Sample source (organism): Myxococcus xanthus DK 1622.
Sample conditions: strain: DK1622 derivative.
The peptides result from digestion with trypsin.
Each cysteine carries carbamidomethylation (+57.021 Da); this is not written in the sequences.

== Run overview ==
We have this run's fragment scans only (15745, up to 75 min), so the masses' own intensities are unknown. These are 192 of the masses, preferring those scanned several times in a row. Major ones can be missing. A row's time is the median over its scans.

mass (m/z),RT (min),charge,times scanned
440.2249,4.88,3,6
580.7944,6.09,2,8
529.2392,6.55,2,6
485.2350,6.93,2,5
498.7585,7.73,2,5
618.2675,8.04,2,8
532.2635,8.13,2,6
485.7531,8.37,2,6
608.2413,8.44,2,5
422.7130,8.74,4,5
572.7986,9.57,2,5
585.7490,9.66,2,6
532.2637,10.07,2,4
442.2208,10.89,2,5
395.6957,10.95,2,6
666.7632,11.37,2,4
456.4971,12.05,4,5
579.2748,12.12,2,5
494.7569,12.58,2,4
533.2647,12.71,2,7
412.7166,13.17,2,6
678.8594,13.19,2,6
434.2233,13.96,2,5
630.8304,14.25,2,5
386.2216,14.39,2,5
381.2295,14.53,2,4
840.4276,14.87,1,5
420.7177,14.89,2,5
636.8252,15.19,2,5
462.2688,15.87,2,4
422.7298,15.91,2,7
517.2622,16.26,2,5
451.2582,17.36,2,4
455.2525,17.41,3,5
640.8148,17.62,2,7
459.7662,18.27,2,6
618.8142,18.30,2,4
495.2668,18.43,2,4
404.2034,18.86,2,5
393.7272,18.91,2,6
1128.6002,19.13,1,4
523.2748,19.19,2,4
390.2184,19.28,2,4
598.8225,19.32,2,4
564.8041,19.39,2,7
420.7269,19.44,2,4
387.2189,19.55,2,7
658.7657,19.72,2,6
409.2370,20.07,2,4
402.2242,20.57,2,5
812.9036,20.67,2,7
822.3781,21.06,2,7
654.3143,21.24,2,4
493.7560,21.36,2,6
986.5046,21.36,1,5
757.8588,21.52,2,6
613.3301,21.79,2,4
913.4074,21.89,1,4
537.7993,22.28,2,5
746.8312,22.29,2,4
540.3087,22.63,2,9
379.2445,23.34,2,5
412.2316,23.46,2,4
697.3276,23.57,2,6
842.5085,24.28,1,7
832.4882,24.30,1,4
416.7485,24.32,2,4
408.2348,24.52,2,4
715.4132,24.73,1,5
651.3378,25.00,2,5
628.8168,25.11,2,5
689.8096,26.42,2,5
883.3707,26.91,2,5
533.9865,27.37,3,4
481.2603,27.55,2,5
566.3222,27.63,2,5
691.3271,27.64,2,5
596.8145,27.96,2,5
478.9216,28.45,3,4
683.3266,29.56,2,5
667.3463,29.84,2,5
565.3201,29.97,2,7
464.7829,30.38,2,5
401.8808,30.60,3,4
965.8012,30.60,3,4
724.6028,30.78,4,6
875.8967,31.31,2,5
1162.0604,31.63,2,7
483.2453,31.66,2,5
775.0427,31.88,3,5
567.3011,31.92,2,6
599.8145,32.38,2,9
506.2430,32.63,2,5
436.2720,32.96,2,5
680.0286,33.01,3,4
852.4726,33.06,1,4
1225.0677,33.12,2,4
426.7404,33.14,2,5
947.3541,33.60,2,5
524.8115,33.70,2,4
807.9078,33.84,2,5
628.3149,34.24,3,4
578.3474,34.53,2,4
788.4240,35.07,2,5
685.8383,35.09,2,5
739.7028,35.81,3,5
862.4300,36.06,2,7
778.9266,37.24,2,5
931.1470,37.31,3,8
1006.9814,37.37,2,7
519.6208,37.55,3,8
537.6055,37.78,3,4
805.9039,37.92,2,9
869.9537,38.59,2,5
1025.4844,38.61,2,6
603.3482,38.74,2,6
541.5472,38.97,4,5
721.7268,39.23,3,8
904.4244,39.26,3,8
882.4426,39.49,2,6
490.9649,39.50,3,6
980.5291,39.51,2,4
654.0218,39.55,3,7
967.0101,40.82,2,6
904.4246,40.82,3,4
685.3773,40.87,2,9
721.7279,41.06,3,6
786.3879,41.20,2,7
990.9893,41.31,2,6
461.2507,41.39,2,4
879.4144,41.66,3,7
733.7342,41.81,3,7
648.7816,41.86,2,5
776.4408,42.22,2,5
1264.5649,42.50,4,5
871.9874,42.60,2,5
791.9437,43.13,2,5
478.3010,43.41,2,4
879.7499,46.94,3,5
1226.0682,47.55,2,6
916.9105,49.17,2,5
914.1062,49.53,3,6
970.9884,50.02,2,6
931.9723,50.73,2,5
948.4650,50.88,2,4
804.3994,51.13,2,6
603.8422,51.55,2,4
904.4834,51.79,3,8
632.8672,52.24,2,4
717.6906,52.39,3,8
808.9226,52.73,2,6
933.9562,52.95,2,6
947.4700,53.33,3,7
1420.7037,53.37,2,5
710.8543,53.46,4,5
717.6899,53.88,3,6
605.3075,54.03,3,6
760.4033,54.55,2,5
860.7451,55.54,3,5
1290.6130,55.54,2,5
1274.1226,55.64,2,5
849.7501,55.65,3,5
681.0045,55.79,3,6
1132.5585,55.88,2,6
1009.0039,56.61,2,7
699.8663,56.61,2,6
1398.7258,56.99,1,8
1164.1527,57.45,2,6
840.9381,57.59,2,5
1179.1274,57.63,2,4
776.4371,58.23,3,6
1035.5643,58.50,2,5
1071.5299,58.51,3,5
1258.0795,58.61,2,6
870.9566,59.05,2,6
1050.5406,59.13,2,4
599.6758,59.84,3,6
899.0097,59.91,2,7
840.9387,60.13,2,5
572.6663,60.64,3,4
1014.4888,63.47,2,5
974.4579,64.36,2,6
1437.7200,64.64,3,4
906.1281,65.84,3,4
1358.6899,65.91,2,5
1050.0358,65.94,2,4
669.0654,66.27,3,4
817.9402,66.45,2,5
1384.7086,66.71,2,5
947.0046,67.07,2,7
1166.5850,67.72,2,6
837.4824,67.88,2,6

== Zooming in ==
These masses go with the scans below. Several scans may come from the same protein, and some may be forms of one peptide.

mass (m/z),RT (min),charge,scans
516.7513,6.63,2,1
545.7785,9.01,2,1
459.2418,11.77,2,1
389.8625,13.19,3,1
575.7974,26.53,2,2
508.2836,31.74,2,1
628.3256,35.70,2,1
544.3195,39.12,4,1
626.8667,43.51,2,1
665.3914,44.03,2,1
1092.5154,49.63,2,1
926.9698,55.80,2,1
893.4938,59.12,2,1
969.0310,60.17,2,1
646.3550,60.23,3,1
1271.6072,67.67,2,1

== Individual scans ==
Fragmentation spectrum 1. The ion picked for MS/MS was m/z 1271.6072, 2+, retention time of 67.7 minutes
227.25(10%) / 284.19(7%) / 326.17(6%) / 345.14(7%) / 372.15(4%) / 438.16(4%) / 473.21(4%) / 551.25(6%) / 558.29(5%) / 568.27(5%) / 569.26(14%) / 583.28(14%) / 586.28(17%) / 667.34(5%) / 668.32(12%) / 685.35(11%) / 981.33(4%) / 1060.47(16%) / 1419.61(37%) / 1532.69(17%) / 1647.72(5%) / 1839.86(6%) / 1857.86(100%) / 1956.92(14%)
Sequences that fit:
* TNEAGLVPLDLPFDSFQDTGSYR, probability 90%
Labelled peaks:
1857.86 → y16
1419.61 → y12
1532.69 → y13
586.28 → b6
1060.47 → y9
569.26 → b6-NH3
583.28 → y5
1956.92 → y17
668.32 → b7-NH3
685.35 → b7
345.14 → b3
326.17 → int PLD
1839.86 → y16-H2O
568.27 → b6-H2O
1647.72 → y14
667.34 → b7-H2O
372.15 → int NEAG

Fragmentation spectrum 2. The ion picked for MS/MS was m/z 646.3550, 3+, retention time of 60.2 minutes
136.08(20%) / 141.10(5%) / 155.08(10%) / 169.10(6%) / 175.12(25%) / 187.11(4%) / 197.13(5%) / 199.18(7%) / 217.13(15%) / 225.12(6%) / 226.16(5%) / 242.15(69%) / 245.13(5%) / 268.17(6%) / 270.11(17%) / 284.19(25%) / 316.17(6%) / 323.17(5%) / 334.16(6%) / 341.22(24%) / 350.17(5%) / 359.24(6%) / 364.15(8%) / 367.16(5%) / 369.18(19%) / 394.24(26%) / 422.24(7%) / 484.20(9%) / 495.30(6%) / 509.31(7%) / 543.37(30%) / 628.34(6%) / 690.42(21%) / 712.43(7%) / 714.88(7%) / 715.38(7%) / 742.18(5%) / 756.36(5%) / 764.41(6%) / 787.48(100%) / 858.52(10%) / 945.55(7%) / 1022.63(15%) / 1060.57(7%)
Sequences that fit:
* LQVPAPGVDDSAPFALIAR, probability 99%
Labelled peaks:
787.48 → y7
242.15 → b2
543.37 → y5
394.24 → y7++
175.12 → y1
341.22 → b3
690.42 → y6
369.18 → int PGVD
217.13 → int PF-CO
155.08 → int PG
858.52 → y8
484.20 → int PGVDD
1060.57 → y10
422.24 → int PAPGV
945.55 → y9
715.38 → y14++ 13C
714.88 → y14++
509.31 → b5
359.24 → y3
316.17 → int APF
225.12 → b2-NH3
268.17 → int VPA
169.10 → int PA
323.17 → int PAPG
245.13 → int PF
141.10 → int PA-CO
197.13 → int VP

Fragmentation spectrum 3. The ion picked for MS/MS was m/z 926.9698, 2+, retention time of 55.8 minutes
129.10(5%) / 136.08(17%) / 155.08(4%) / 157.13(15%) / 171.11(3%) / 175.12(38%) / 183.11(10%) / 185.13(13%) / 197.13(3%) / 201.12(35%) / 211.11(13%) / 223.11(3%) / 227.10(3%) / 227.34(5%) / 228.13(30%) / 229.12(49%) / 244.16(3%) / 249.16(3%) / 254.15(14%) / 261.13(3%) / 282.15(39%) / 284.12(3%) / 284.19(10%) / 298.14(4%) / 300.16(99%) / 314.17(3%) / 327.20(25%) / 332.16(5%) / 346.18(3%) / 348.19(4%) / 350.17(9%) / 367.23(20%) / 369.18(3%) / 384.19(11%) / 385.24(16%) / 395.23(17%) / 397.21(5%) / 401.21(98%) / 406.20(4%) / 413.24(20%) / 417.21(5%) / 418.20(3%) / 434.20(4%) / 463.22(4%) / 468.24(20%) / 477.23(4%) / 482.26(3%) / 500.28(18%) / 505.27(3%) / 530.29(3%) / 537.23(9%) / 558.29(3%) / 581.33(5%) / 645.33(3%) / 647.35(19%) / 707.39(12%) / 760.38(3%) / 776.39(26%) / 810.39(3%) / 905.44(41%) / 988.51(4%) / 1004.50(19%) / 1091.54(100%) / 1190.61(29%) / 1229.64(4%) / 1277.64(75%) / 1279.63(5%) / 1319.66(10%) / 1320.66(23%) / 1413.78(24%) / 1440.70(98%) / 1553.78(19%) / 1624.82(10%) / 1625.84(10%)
Sequences that fit:
* EVAIYSVSVEEFVPER, probability 99%
Labelled peaks:
1091.54 → y9
300.16 → b3
401.21 → y3
1440.70 → y12
1277.64 → y11
229.12 → b2
905.44 → y7
282.15 → b3-H2O
175.12 → y1
201.12 → a2
1190.61 → y10
776.39 → y6
413.24 → b4
1553.78 → y13
647.35 → y5
1004.50 → y8
500.28 → y4
395.23 → b4-H2O
136.08 → Imm-Y
385.24 → a4
157.13 → int AI-CO
211.11 → b2-H2O
185.13 → int AI
384.19 → y3-NH3
1624.82 → y14
350.17 → int YSV
332.16 → int YSV-H2O
348.19 → int AIY
171.11 → int VA
558.29 → b5-H2O
197.13 → int VP
227.10 → int PE
645.33 → b6-H2O

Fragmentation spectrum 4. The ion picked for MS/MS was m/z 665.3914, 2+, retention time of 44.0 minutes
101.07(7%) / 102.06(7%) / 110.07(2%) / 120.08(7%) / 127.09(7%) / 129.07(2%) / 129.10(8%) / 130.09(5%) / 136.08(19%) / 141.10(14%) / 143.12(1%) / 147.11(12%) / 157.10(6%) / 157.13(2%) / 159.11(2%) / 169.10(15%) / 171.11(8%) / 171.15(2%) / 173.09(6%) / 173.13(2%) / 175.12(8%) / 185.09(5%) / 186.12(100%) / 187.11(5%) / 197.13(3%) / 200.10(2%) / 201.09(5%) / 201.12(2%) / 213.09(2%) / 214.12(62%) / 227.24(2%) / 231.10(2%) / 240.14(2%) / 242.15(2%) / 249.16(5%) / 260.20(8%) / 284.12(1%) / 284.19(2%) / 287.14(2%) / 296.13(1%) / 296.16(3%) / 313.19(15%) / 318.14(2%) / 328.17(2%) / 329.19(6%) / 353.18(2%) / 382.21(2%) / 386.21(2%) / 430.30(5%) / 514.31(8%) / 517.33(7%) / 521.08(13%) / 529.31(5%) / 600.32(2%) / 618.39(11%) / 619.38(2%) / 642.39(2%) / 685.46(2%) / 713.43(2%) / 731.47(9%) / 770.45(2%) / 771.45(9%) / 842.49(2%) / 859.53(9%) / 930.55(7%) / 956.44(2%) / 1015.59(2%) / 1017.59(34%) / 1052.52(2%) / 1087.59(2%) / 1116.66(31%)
Sequences that fit:
* NVVSAQLTSGLLK, probability 99%
Labelled peaks:
186.12 → a2
214.12 → b2
1017.59 → y10
1116.66 → y11
169.10 → int VS-H2O
313.19 → b3
147.11 → y1
618.39 → y6
731.47 → y7
859.53 → y8
260.20 → y2
129.10 → y1-H2O
930.55 → y9
517.33 → y5
101.07 → Imm-Q
430.30 → y4
130.09 → y1-NH3
187.11 → int VS
296.16 → b3-NH3
287.14 → int SAQ
382.21 → b4-H2O
386.21 → int VSAQ
159.11 → int VS-CO
842.49 → y8-NH3
200.10 → int AQ
Probably mixed in: LGADSIQISLPGR (2+, m/z 663.87): b2 171.11, y1 175.12, b3 242.15, y3 329.19, y5 529.31, y6 642.39, y7 770.45

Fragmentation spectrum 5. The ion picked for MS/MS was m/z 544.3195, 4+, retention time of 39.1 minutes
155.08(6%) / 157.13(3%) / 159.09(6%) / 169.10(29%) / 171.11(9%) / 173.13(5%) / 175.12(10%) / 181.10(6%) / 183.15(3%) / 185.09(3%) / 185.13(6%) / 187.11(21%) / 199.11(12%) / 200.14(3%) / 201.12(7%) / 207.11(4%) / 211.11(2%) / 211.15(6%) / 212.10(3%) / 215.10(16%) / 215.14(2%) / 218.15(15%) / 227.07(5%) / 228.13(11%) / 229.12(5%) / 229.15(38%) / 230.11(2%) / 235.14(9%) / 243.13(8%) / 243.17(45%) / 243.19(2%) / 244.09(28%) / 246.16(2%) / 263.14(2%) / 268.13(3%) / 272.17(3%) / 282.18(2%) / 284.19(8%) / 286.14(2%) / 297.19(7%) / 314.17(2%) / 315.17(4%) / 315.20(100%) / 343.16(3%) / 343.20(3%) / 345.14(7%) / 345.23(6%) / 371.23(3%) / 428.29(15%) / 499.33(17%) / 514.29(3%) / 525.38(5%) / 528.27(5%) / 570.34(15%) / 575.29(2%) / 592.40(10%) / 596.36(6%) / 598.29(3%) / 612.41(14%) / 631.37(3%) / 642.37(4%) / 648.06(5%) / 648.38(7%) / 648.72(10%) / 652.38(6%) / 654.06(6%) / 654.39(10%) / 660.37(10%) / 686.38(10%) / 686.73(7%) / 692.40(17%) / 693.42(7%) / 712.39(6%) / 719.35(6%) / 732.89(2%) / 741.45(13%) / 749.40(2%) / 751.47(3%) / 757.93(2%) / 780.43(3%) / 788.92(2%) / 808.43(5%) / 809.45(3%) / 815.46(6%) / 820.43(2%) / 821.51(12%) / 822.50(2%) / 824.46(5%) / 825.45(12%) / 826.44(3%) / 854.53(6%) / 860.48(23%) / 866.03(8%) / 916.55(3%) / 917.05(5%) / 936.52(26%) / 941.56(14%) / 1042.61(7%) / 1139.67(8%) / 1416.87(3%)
Sequences that fit:
* VDQTPRPLKPTSLELALPAK, probability 99%
Labelled peaks:
315.20 → y3
187.11 → a2
692.40 → y19+++
499.33 → y5
215.10 → b2
218.15 → y2
428.29 → y4
570.34 → y11++
941.56 → y9
612.41 → y6
741.45 → y7
592.40 → int PRPLK
1139.67 → y11
866.03 → y16++
201.12 → y2-NH3
345.14 → int DQT
1042.61 → y10
297.19 → y3-H2O
854.53 → y8
654.06 → y18+++
528.27 → int PTSLE
917.05 → y17++ 13C
315.17 → a3
343.16 → b3
200.14 → y2-H2O
916.55 → y17++
268.13 → int PTS-H2O
371.23 → y7++
286.14 → int PTS
282.18 → int ALP
314.17 → int ELA

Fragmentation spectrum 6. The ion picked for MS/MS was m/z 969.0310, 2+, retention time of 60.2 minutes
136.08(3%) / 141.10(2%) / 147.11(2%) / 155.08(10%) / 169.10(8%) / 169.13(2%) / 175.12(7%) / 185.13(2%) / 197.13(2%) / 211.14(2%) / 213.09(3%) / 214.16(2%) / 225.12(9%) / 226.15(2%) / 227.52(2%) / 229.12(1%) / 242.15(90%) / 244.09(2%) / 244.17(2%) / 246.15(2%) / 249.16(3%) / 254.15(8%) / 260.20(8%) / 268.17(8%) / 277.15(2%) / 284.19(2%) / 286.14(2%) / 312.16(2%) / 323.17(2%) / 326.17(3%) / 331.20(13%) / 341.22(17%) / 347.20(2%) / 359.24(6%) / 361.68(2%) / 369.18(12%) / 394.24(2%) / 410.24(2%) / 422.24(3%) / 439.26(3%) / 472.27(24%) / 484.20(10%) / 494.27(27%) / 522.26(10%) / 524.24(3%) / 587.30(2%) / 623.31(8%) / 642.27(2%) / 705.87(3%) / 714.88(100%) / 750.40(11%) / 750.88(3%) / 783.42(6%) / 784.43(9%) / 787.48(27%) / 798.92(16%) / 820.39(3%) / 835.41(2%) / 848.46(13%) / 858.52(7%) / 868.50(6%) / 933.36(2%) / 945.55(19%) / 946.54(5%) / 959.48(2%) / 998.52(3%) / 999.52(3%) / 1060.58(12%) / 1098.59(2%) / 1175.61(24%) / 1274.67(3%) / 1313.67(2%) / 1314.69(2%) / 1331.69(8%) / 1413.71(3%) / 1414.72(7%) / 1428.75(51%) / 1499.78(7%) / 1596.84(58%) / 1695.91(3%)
The same neutral mass as scan 2, at another charge and at about the same time. The peaks in common include that scan's b3, y1, y3, y7, y8, y9, y10 and y14++.
Sequences that fit:
* LQVPAPGVDDSAPFALIAR, probability 99%
Labelled peaks:
714.88 → y14++
242.15 → b2
1596.84 → y16
1428.75 → y14
787.48 → y7
1175.61 → y11
945.55 → y9
341.22 → b3
798.92 → y16++
848.46 → y17++
369.18 → int PGVD
1060.58 → y10
750.40 → y15++
155.08 → int PG
484.20 → int PGVDD
225.12 → b2-NH3
1331.69 → y13
169.10 → int PA
254.15 → int PGV
268.17 → int VPA
1499.78 → y15
858.52 → y8
175.12 → y1
359.24 → y3
1274.67 → y12
422.24 → int PAPGV
1695.91 → y17
705.87 → y14-H2O++
141.10 → int PA-CO
197.13 → int VP
214.16 → a2
246.15 → y2
169.13 → int VP-CO
323.17 → int PAPG
185.13 → int AL

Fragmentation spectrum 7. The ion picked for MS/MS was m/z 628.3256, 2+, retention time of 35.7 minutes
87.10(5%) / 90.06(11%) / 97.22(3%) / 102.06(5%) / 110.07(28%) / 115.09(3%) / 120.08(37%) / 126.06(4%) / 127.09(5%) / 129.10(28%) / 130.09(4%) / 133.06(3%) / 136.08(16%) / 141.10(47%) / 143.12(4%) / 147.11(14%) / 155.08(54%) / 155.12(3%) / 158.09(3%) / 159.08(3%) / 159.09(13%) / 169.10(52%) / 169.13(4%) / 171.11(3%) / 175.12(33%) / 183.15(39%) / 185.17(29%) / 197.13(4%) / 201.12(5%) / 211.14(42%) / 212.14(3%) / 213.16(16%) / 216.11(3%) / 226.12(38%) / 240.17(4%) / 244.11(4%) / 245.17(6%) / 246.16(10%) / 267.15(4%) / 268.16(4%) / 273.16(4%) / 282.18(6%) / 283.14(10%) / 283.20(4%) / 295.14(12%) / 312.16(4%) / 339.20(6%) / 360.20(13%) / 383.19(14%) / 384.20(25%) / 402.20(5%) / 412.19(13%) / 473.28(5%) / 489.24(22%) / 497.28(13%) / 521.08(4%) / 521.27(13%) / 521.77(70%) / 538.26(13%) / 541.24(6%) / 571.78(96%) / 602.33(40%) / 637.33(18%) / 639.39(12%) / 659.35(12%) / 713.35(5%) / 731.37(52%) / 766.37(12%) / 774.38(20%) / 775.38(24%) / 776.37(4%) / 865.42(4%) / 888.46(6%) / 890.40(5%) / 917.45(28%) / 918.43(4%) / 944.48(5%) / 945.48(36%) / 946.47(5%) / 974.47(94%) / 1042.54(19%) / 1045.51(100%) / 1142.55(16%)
Sequences that fit:
* LPAGWEIENAR, probability 99%
Labelled peaks:
1045.51 → y9
571.78 → y10++
974.47 → y8
731.37 → y6
169.10 → int PA
141.10 → int PA-CO
211.14 → b2
602.33 → y5
183.15 → a2
226.12 → int PAG
175.12 → y1
917.45 → y7
489.24 → y4
1142.55 → y10
360.20 → y3
159.09 → Imm-W
246.16 → y2
282.18 → b3
339.20 → b4
541.24 → int PAGWE
713.35 → y6-H2O
102.06 → Imm-E
244.11 → int GW
158.09 → y1-NH3
216.11 → int GW-CO

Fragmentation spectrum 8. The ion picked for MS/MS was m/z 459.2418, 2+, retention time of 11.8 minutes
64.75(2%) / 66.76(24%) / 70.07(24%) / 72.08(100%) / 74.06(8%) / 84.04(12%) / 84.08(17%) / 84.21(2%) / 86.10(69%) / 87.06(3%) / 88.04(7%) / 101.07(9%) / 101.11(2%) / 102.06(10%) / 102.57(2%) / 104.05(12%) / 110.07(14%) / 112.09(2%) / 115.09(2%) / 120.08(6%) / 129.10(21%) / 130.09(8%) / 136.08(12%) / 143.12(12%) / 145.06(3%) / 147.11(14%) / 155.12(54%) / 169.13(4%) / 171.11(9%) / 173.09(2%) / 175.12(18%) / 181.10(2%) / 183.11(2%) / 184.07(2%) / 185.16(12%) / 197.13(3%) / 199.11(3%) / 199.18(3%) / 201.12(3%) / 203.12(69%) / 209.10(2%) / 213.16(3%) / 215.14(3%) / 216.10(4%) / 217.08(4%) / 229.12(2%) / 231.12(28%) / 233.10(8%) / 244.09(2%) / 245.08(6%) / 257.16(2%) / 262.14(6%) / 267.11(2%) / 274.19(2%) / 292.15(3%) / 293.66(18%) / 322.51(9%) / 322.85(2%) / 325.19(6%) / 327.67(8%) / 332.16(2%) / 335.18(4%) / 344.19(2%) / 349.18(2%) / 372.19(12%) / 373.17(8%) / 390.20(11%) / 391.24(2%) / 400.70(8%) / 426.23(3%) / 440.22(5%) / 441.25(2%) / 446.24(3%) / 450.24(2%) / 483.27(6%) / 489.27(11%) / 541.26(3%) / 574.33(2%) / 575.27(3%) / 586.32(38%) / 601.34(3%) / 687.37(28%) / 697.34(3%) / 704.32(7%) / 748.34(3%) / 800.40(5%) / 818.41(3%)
Sequences that fit:
* VMTPVQDK, probability 99%
Labelled peaks:
72.08 → Imm-V
203.12 → a2
586.32 → y5
231.12 → b2
687.37 → y6
70.07 → Imm-P
129.10 → y1-H2O
293.66 → y5++
84.08 → Imm-K-NH3
147.11 → y1
84.04 → Imm-Q-NH3
372.19 → y3-H2O
104.05 → Imm-M
390.20 → y3
489.27 → y4
171.11 → int TP-CO
101.07 → Imm-Q
373.17 → y3-NH3
233.10 → int MT
74.06 → Imm-T
130.09 → y1-NH3
400.70 → y7-H2O++
88.04 → Imm-D
262.14 → y2
325.19 → int PVQ
440.22 → int PVQD
800.40 → y7-H2O
216.10 → int QD-CO
335.18 → y6-H2O++
169.13 → int PV-CO
818.41 → y7
197.13 → int PV
426.23 → int TPVQ
199.11 → int TP
181.10 → int TP-H2O
332.16 → b3
450.24 → parent-H2O++
101.11 → Imm-K
344.19 → y6++
244.09 → int QD

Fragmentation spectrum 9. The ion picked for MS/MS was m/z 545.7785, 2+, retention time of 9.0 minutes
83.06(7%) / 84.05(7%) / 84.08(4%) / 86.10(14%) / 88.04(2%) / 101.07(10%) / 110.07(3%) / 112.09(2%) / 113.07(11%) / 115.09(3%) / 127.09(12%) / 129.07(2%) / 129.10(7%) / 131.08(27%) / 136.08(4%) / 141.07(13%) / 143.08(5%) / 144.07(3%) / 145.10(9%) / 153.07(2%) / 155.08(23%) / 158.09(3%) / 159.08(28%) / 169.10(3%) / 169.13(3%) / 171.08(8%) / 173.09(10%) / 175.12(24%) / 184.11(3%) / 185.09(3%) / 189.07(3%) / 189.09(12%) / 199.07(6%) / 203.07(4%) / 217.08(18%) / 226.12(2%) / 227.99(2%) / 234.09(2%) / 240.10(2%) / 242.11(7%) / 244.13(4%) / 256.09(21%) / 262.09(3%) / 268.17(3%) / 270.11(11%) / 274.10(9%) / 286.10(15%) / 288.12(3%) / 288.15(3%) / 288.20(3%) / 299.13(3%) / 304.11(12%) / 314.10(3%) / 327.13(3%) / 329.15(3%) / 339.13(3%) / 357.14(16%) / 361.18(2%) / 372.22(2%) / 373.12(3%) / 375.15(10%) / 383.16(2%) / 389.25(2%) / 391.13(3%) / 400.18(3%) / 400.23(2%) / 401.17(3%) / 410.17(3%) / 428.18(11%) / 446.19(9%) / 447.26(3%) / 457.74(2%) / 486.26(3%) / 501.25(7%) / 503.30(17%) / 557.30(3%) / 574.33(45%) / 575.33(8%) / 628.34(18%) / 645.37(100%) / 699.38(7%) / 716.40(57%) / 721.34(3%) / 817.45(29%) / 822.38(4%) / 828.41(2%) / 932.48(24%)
Sequences that fit:
* SEGTAVRADGK, probability 25%
* DTGTNVSLAGR, probability 25%
* SEGTARVADGK, probability 20%
Labelled peaks (top candidate):
645.37 → y6
716.40 → y7
817.45 → y8
256.09 → b3-H2O
628.34 → y6-NH3
217.08 → b2
357.14 → b4-H2O
189.09 → a2
270.11 → int EGT-H2O
428.18 → b5-H2O
375.15 → b4
446.19 → b5
274.10 → b3
129.10 → y1-H2O
699.38 → y7-NH3
84.05 → Imm-E-H2O
199.07 → b2-H2O
84.08 → Imm-K-NH3
288.12 → int EGT
400.23 → y8-H2O++
88.04 → Imm-D
112.09 → Imm-R-NH3

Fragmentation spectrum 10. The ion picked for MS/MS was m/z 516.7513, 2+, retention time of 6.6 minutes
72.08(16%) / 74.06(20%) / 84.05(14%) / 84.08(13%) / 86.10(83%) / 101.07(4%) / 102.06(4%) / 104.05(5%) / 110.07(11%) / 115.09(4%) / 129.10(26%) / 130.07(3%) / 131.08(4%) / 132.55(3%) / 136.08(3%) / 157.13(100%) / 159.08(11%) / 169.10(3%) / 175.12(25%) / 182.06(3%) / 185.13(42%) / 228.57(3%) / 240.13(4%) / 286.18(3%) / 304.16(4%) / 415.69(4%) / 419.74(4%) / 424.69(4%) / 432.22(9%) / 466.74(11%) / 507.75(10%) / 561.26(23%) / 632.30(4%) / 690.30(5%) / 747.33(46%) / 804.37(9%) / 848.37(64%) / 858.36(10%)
Sequences that fit:
* ALTGEEQER, probability 99%
Labelled peaks:
157.13 → a2
86.10 → Imm-L/I
848.37 → y7
747.33 → y6
185.13 → b2
175.12 → y1
561.26 → y4
74.06 → Imm-T
84.05 → Imm-E-H2O
159.08 → int TG
507.75 → parent-H2O++
432.22 → y3
690.30 → y5
102.06 → Imm-E
131.08 → int TG-CO
424.69 → y7++
101.07 → Imm-Q
304.16 → y2
415.69 → y7-H2O++
286.18 → b3

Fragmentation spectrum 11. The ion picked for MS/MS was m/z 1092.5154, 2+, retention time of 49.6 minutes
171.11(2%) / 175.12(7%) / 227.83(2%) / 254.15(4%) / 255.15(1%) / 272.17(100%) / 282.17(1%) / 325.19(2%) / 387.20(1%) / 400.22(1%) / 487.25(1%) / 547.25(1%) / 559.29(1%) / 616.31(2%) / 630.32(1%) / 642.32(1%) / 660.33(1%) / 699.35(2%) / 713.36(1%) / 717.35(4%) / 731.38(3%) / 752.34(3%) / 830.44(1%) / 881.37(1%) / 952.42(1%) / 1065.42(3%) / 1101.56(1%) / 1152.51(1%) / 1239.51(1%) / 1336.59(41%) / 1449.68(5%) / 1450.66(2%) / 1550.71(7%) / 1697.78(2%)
Sequences that fit:
* AVTAGSFTLPSAEAEAMYDPR, probability 99%
Labelled peaks:
272.17 → y2
1336.59 → y12
1550.71 → y14
175.12 → y1
1449.68 → y13
254.15 → b3-H2O
717.35 → b8-H2O
752.34 → y6
171.11 → b2
325.19 → b4-H2O
1697.78 → y15
616.31 → b7-H2O
487.25 → b6
830.44 → b9-H2O
255.15 → y2-NH3
952.42 → y8
1239.51 → y11
400.22 → b5
387.20 → y3
1152.51 → y10
881.37 → y7

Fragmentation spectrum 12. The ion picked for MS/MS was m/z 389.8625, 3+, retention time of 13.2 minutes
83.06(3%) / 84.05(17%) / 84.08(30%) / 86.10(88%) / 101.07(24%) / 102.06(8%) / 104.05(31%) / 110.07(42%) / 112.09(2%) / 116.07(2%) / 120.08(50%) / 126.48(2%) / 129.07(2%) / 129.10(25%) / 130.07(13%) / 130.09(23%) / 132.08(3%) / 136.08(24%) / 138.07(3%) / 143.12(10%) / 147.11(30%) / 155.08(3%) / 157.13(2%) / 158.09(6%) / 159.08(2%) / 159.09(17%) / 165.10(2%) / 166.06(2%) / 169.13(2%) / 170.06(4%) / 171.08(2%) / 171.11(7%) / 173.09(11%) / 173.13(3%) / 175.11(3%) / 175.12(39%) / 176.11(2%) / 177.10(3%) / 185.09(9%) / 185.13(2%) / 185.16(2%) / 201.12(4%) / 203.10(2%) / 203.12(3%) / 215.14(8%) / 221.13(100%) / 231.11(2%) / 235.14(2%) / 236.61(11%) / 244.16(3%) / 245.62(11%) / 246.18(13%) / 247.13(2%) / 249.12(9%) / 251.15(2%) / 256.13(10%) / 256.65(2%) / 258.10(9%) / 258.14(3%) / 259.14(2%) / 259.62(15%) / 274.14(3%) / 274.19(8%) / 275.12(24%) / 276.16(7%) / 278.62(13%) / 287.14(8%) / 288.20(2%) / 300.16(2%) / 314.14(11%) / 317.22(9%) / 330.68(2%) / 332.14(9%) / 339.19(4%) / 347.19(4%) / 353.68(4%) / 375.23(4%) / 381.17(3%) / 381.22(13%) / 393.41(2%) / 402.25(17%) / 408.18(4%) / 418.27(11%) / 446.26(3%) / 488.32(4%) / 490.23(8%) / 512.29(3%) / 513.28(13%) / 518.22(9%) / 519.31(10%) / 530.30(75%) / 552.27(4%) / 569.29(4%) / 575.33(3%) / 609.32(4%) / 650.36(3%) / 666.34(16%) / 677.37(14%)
Sequences that fit:
* HHGWMTTAVK, probability 99%
Labelled peaks:
110.07 → Imm-H
104.05 → Imm-M
84.08 → Imm-K-NH3
147.11 → y1
129.10 → y1-H2O
275.12 → b2
130.09 → y1-NH3
159.09 → Imm-W
259.62 → b4++
246.18 → y2
314.14 → b3-H2O
418.27 → y4
256.13 → int TTA-H2O
519.31 → y5
518.22 → b4
317.22 → y3
332.14 → b3
490.23 → a4
201.12 → y4-NH3++
274.14 → int TTA
138.07 → b2++
650.36 → y6
381.17 → int HGW
247.13 → a2
251.15 → y5-H2O++

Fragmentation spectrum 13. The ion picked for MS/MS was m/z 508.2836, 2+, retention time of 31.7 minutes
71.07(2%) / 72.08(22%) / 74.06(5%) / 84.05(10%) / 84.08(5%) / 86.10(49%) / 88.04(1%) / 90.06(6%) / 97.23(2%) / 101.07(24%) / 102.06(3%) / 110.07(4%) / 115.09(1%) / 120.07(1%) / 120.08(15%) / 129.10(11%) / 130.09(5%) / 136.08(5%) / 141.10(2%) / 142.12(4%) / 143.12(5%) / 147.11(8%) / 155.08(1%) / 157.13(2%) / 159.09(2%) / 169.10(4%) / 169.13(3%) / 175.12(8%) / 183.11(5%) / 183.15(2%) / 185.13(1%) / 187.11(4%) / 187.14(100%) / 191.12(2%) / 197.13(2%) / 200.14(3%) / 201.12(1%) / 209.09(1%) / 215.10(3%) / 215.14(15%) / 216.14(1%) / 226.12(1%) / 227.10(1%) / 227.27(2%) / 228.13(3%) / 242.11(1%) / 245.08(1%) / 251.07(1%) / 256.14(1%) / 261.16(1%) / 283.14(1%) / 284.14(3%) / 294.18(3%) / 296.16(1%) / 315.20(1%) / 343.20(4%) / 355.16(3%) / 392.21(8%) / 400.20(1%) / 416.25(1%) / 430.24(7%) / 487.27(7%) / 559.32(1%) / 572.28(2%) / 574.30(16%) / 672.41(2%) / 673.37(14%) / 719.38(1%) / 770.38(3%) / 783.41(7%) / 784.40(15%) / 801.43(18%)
Sequences that fit:
* TIQVSGPWK, probability 99%
Labelled peaks:
187.14 → a2
86.10 → Imm-L/I
101.07 → Imm-Q
72.08 → Imm-V
801.43 → y7
574.30 → y5
215.14 → b2
784.40 → y7-NH3
673.37 → y6
129.10 → y1-H2O
84.05 → Imm-Q-NH3
147.11 → y1
392.21 → y7-H2O++
430.24 → y3
487.27 → y4
783.41 → y7-H2O
84.08 → Imm-K-NH3
130.09 → y1-NH3
74.06 → a1
169.10 → int VS-H2O
343.20 → b3
187.11 → int VS
200.14 → int QV-CO
284.14 → int PW
228.13 → int QV
197.13 → b2-H2O
159.09 → Imm-W
256.14 → int PW-CO
242.11 → int SGP
315.20 → a3
155.08 → int GP

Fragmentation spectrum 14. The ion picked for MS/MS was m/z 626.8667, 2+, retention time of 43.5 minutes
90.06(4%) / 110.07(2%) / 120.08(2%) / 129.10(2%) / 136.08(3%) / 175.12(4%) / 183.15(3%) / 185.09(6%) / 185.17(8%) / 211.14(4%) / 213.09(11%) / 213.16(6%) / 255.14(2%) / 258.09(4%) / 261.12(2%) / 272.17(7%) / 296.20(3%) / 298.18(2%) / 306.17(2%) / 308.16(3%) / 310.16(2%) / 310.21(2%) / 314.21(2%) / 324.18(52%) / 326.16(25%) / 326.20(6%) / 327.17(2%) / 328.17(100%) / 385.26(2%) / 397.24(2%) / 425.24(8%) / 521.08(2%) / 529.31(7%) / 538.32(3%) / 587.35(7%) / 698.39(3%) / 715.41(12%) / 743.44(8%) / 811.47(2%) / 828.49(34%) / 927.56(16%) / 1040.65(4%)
Sequences that fit:
* DPLVLQTTLPR, probability 99%
Labelled peaks:
828.49 → y7
927.56 → y8
715.41 → y6
213.09 → b2
425.24 → b4
272.17 → y2
587.35 → y5
185.09 → a2
175.12 → y1
1040.65 → y9
308.16 → b3-H2O
698.39 → y6-NH3
538.32 → b5
255.14 → y2-NH3
397.24 → a4
310.21 → int PLV
298.18 → a3
811.47 → y7-NH3
385.26 → y3

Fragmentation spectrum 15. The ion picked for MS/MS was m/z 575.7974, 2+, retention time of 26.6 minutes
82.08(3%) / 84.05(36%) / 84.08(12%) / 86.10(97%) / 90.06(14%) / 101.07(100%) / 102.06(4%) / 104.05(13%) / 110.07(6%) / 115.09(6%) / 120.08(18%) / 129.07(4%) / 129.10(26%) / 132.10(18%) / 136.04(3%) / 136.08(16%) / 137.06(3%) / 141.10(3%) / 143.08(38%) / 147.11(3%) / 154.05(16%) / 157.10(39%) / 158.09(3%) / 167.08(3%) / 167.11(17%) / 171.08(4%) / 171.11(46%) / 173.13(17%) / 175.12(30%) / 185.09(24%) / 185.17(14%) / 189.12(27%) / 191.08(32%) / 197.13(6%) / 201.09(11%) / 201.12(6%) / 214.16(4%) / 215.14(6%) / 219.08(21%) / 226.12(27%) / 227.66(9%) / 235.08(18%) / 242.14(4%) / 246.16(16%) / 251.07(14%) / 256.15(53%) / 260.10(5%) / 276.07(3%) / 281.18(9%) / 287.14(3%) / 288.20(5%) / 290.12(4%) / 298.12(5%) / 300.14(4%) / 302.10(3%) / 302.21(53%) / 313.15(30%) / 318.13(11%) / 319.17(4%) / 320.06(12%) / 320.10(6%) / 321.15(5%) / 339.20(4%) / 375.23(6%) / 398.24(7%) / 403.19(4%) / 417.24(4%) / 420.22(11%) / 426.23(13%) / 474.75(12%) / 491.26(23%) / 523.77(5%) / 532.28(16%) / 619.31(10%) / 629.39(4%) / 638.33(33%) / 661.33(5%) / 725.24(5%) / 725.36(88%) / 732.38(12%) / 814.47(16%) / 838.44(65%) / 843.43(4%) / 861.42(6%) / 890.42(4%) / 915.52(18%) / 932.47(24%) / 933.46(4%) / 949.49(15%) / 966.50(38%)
Sequences that fit:
* SPQLSFATSGR, probability 99%
Labelled peaks:
101.07 → Imm-Q
86.10 → Imm-L/I
725.36 → y7
838.44 → y8
157.10 → a2
966.50 → y9
84.05 → Imm-Q-NH3
638.33 → y6
175.12 → y1
313.15 → b3
185.09 → b2
491.26 → y5
120.08 → Imm-F
532.28 → y10++
426.23 → b4
474.75 → y9-H2O++
420.22 → y4
398.24 → a4
523.77 → y10-NH3++
403.19 → y4-NH3
339.20 → int PQL
319.17 → y3
167.08 → b2-H2O
158.09 → y1-NH3

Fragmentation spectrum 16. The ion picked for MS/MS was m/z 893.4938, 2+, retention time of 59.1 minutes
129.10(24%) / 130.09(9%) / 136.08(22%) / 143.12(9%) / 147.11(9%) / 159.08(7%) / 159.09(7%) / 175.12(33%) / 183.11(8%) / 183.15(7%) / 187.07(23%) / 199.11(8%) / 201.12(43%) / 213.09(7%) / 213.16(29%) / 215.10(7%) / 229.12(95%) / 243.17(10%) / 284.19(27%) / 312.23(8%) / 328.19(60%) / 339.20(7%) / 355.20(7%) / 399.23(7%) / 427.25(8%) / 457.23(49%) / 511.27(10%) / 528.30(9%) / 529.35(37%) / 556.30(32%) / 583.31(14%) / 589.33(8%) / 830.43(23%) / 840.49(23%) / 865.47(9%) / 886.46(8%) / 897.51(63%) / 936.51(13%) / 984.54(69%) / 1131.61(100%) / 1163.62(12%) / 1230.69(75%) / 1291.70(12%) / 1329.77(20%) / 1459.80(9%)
Sequences that fit:
* VEVEVVFSGPVDIAAVR, probability 99%
Labelled peaks:
1131.61 → y11
229.12 → b2
1230.69 → y12
984.54 → y10
897.51 → y9
328.19 → b3
457.23 → b4
201.12 → a2
529.35 → y5
175.12 → y1
556.30 → b5
840.49 → y8
528.30 → a5
427.25 → int VEVV
399.23 → int VDIA
215.10 → int VD

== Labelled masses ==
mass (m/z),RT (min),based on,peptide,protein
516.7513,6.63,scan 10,ALTGEEQER,Alpha-2-macroglobulin (Q1D9N6)
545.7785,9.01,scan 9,SEGTAVRADGK (only a guess),-
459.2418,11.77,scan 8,VMTPVQDK,Alpha-2-macroglobulin (Q1D9N6)
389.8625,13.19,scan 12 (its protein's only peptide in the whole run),HHGWMTTAVK,DUF2760 domain-containing protein (Q1D1K2) (rests on one peptide)
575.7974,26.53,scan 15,SPQLSFATSGR,Alpha-2-macroglobulin (Q1D9N6)
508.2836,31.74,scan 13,TIQVSGPWK,Alpha-2-macroglobulin (Q1D9N6)
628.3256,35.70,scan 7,LPAGWEIENAR,Alpha-2-macroglobulin (Q1D9N6)
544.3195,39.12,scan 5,VDQTPRPLKPTSLELALPAK,Alpha-2-macroglobulin (Q1D9N6)
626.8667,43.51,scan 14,DPLVLQTTLPR,Alpha-2-macroglobulin (Q1D9N6)
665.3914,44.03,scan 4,NVVSAQLTSGLLK,Alpha-2-macroglobulin (Q1D9N6)
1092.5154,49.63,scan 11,AVTAGSFTLPSAEAEAMYDPR,Alpha-2-macroglobulin (Q1D9N6)
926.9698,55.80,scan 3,EVAIYSVSVEEFVPER,Alpha-2-macroglobulin (Q1D9N6)
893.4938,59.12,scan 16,VEVEVVFSGPVDIAAVR,Alpha-2-macroglobulin (Q1D9N6)
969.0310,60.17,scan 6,LQVPAPGVDDSAPFALIAR,Alpha-2-macroglobulin (Q1D9N6)
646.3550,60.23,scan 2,LQVPAPGVDDSAPFALIAR,Alpha-2-macroglobulin (Q1D9N6)
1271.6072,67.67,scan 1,TNEAGLVPLDLPFDSFQDTGSYR,Alpha-2-macroglobulin (Q1D9N6)

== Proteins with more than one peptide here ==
- Scans 1, 2, 3, 4, 5, 6, 7, 8, 10, 11, 13, 14, 15 and 16: 13 peptides of Alpha-2-macroglobulin (MXAN_2417, Q1D9N6). These scans cover residues 193-209, 234-246, 402-412, 577-595, 684-706, 715-730, 992-1011, 1256-1266, 1580-1588, 1703-1710, 1814-1824, 1872-1892 and 1901-1909 of its 1913 residues.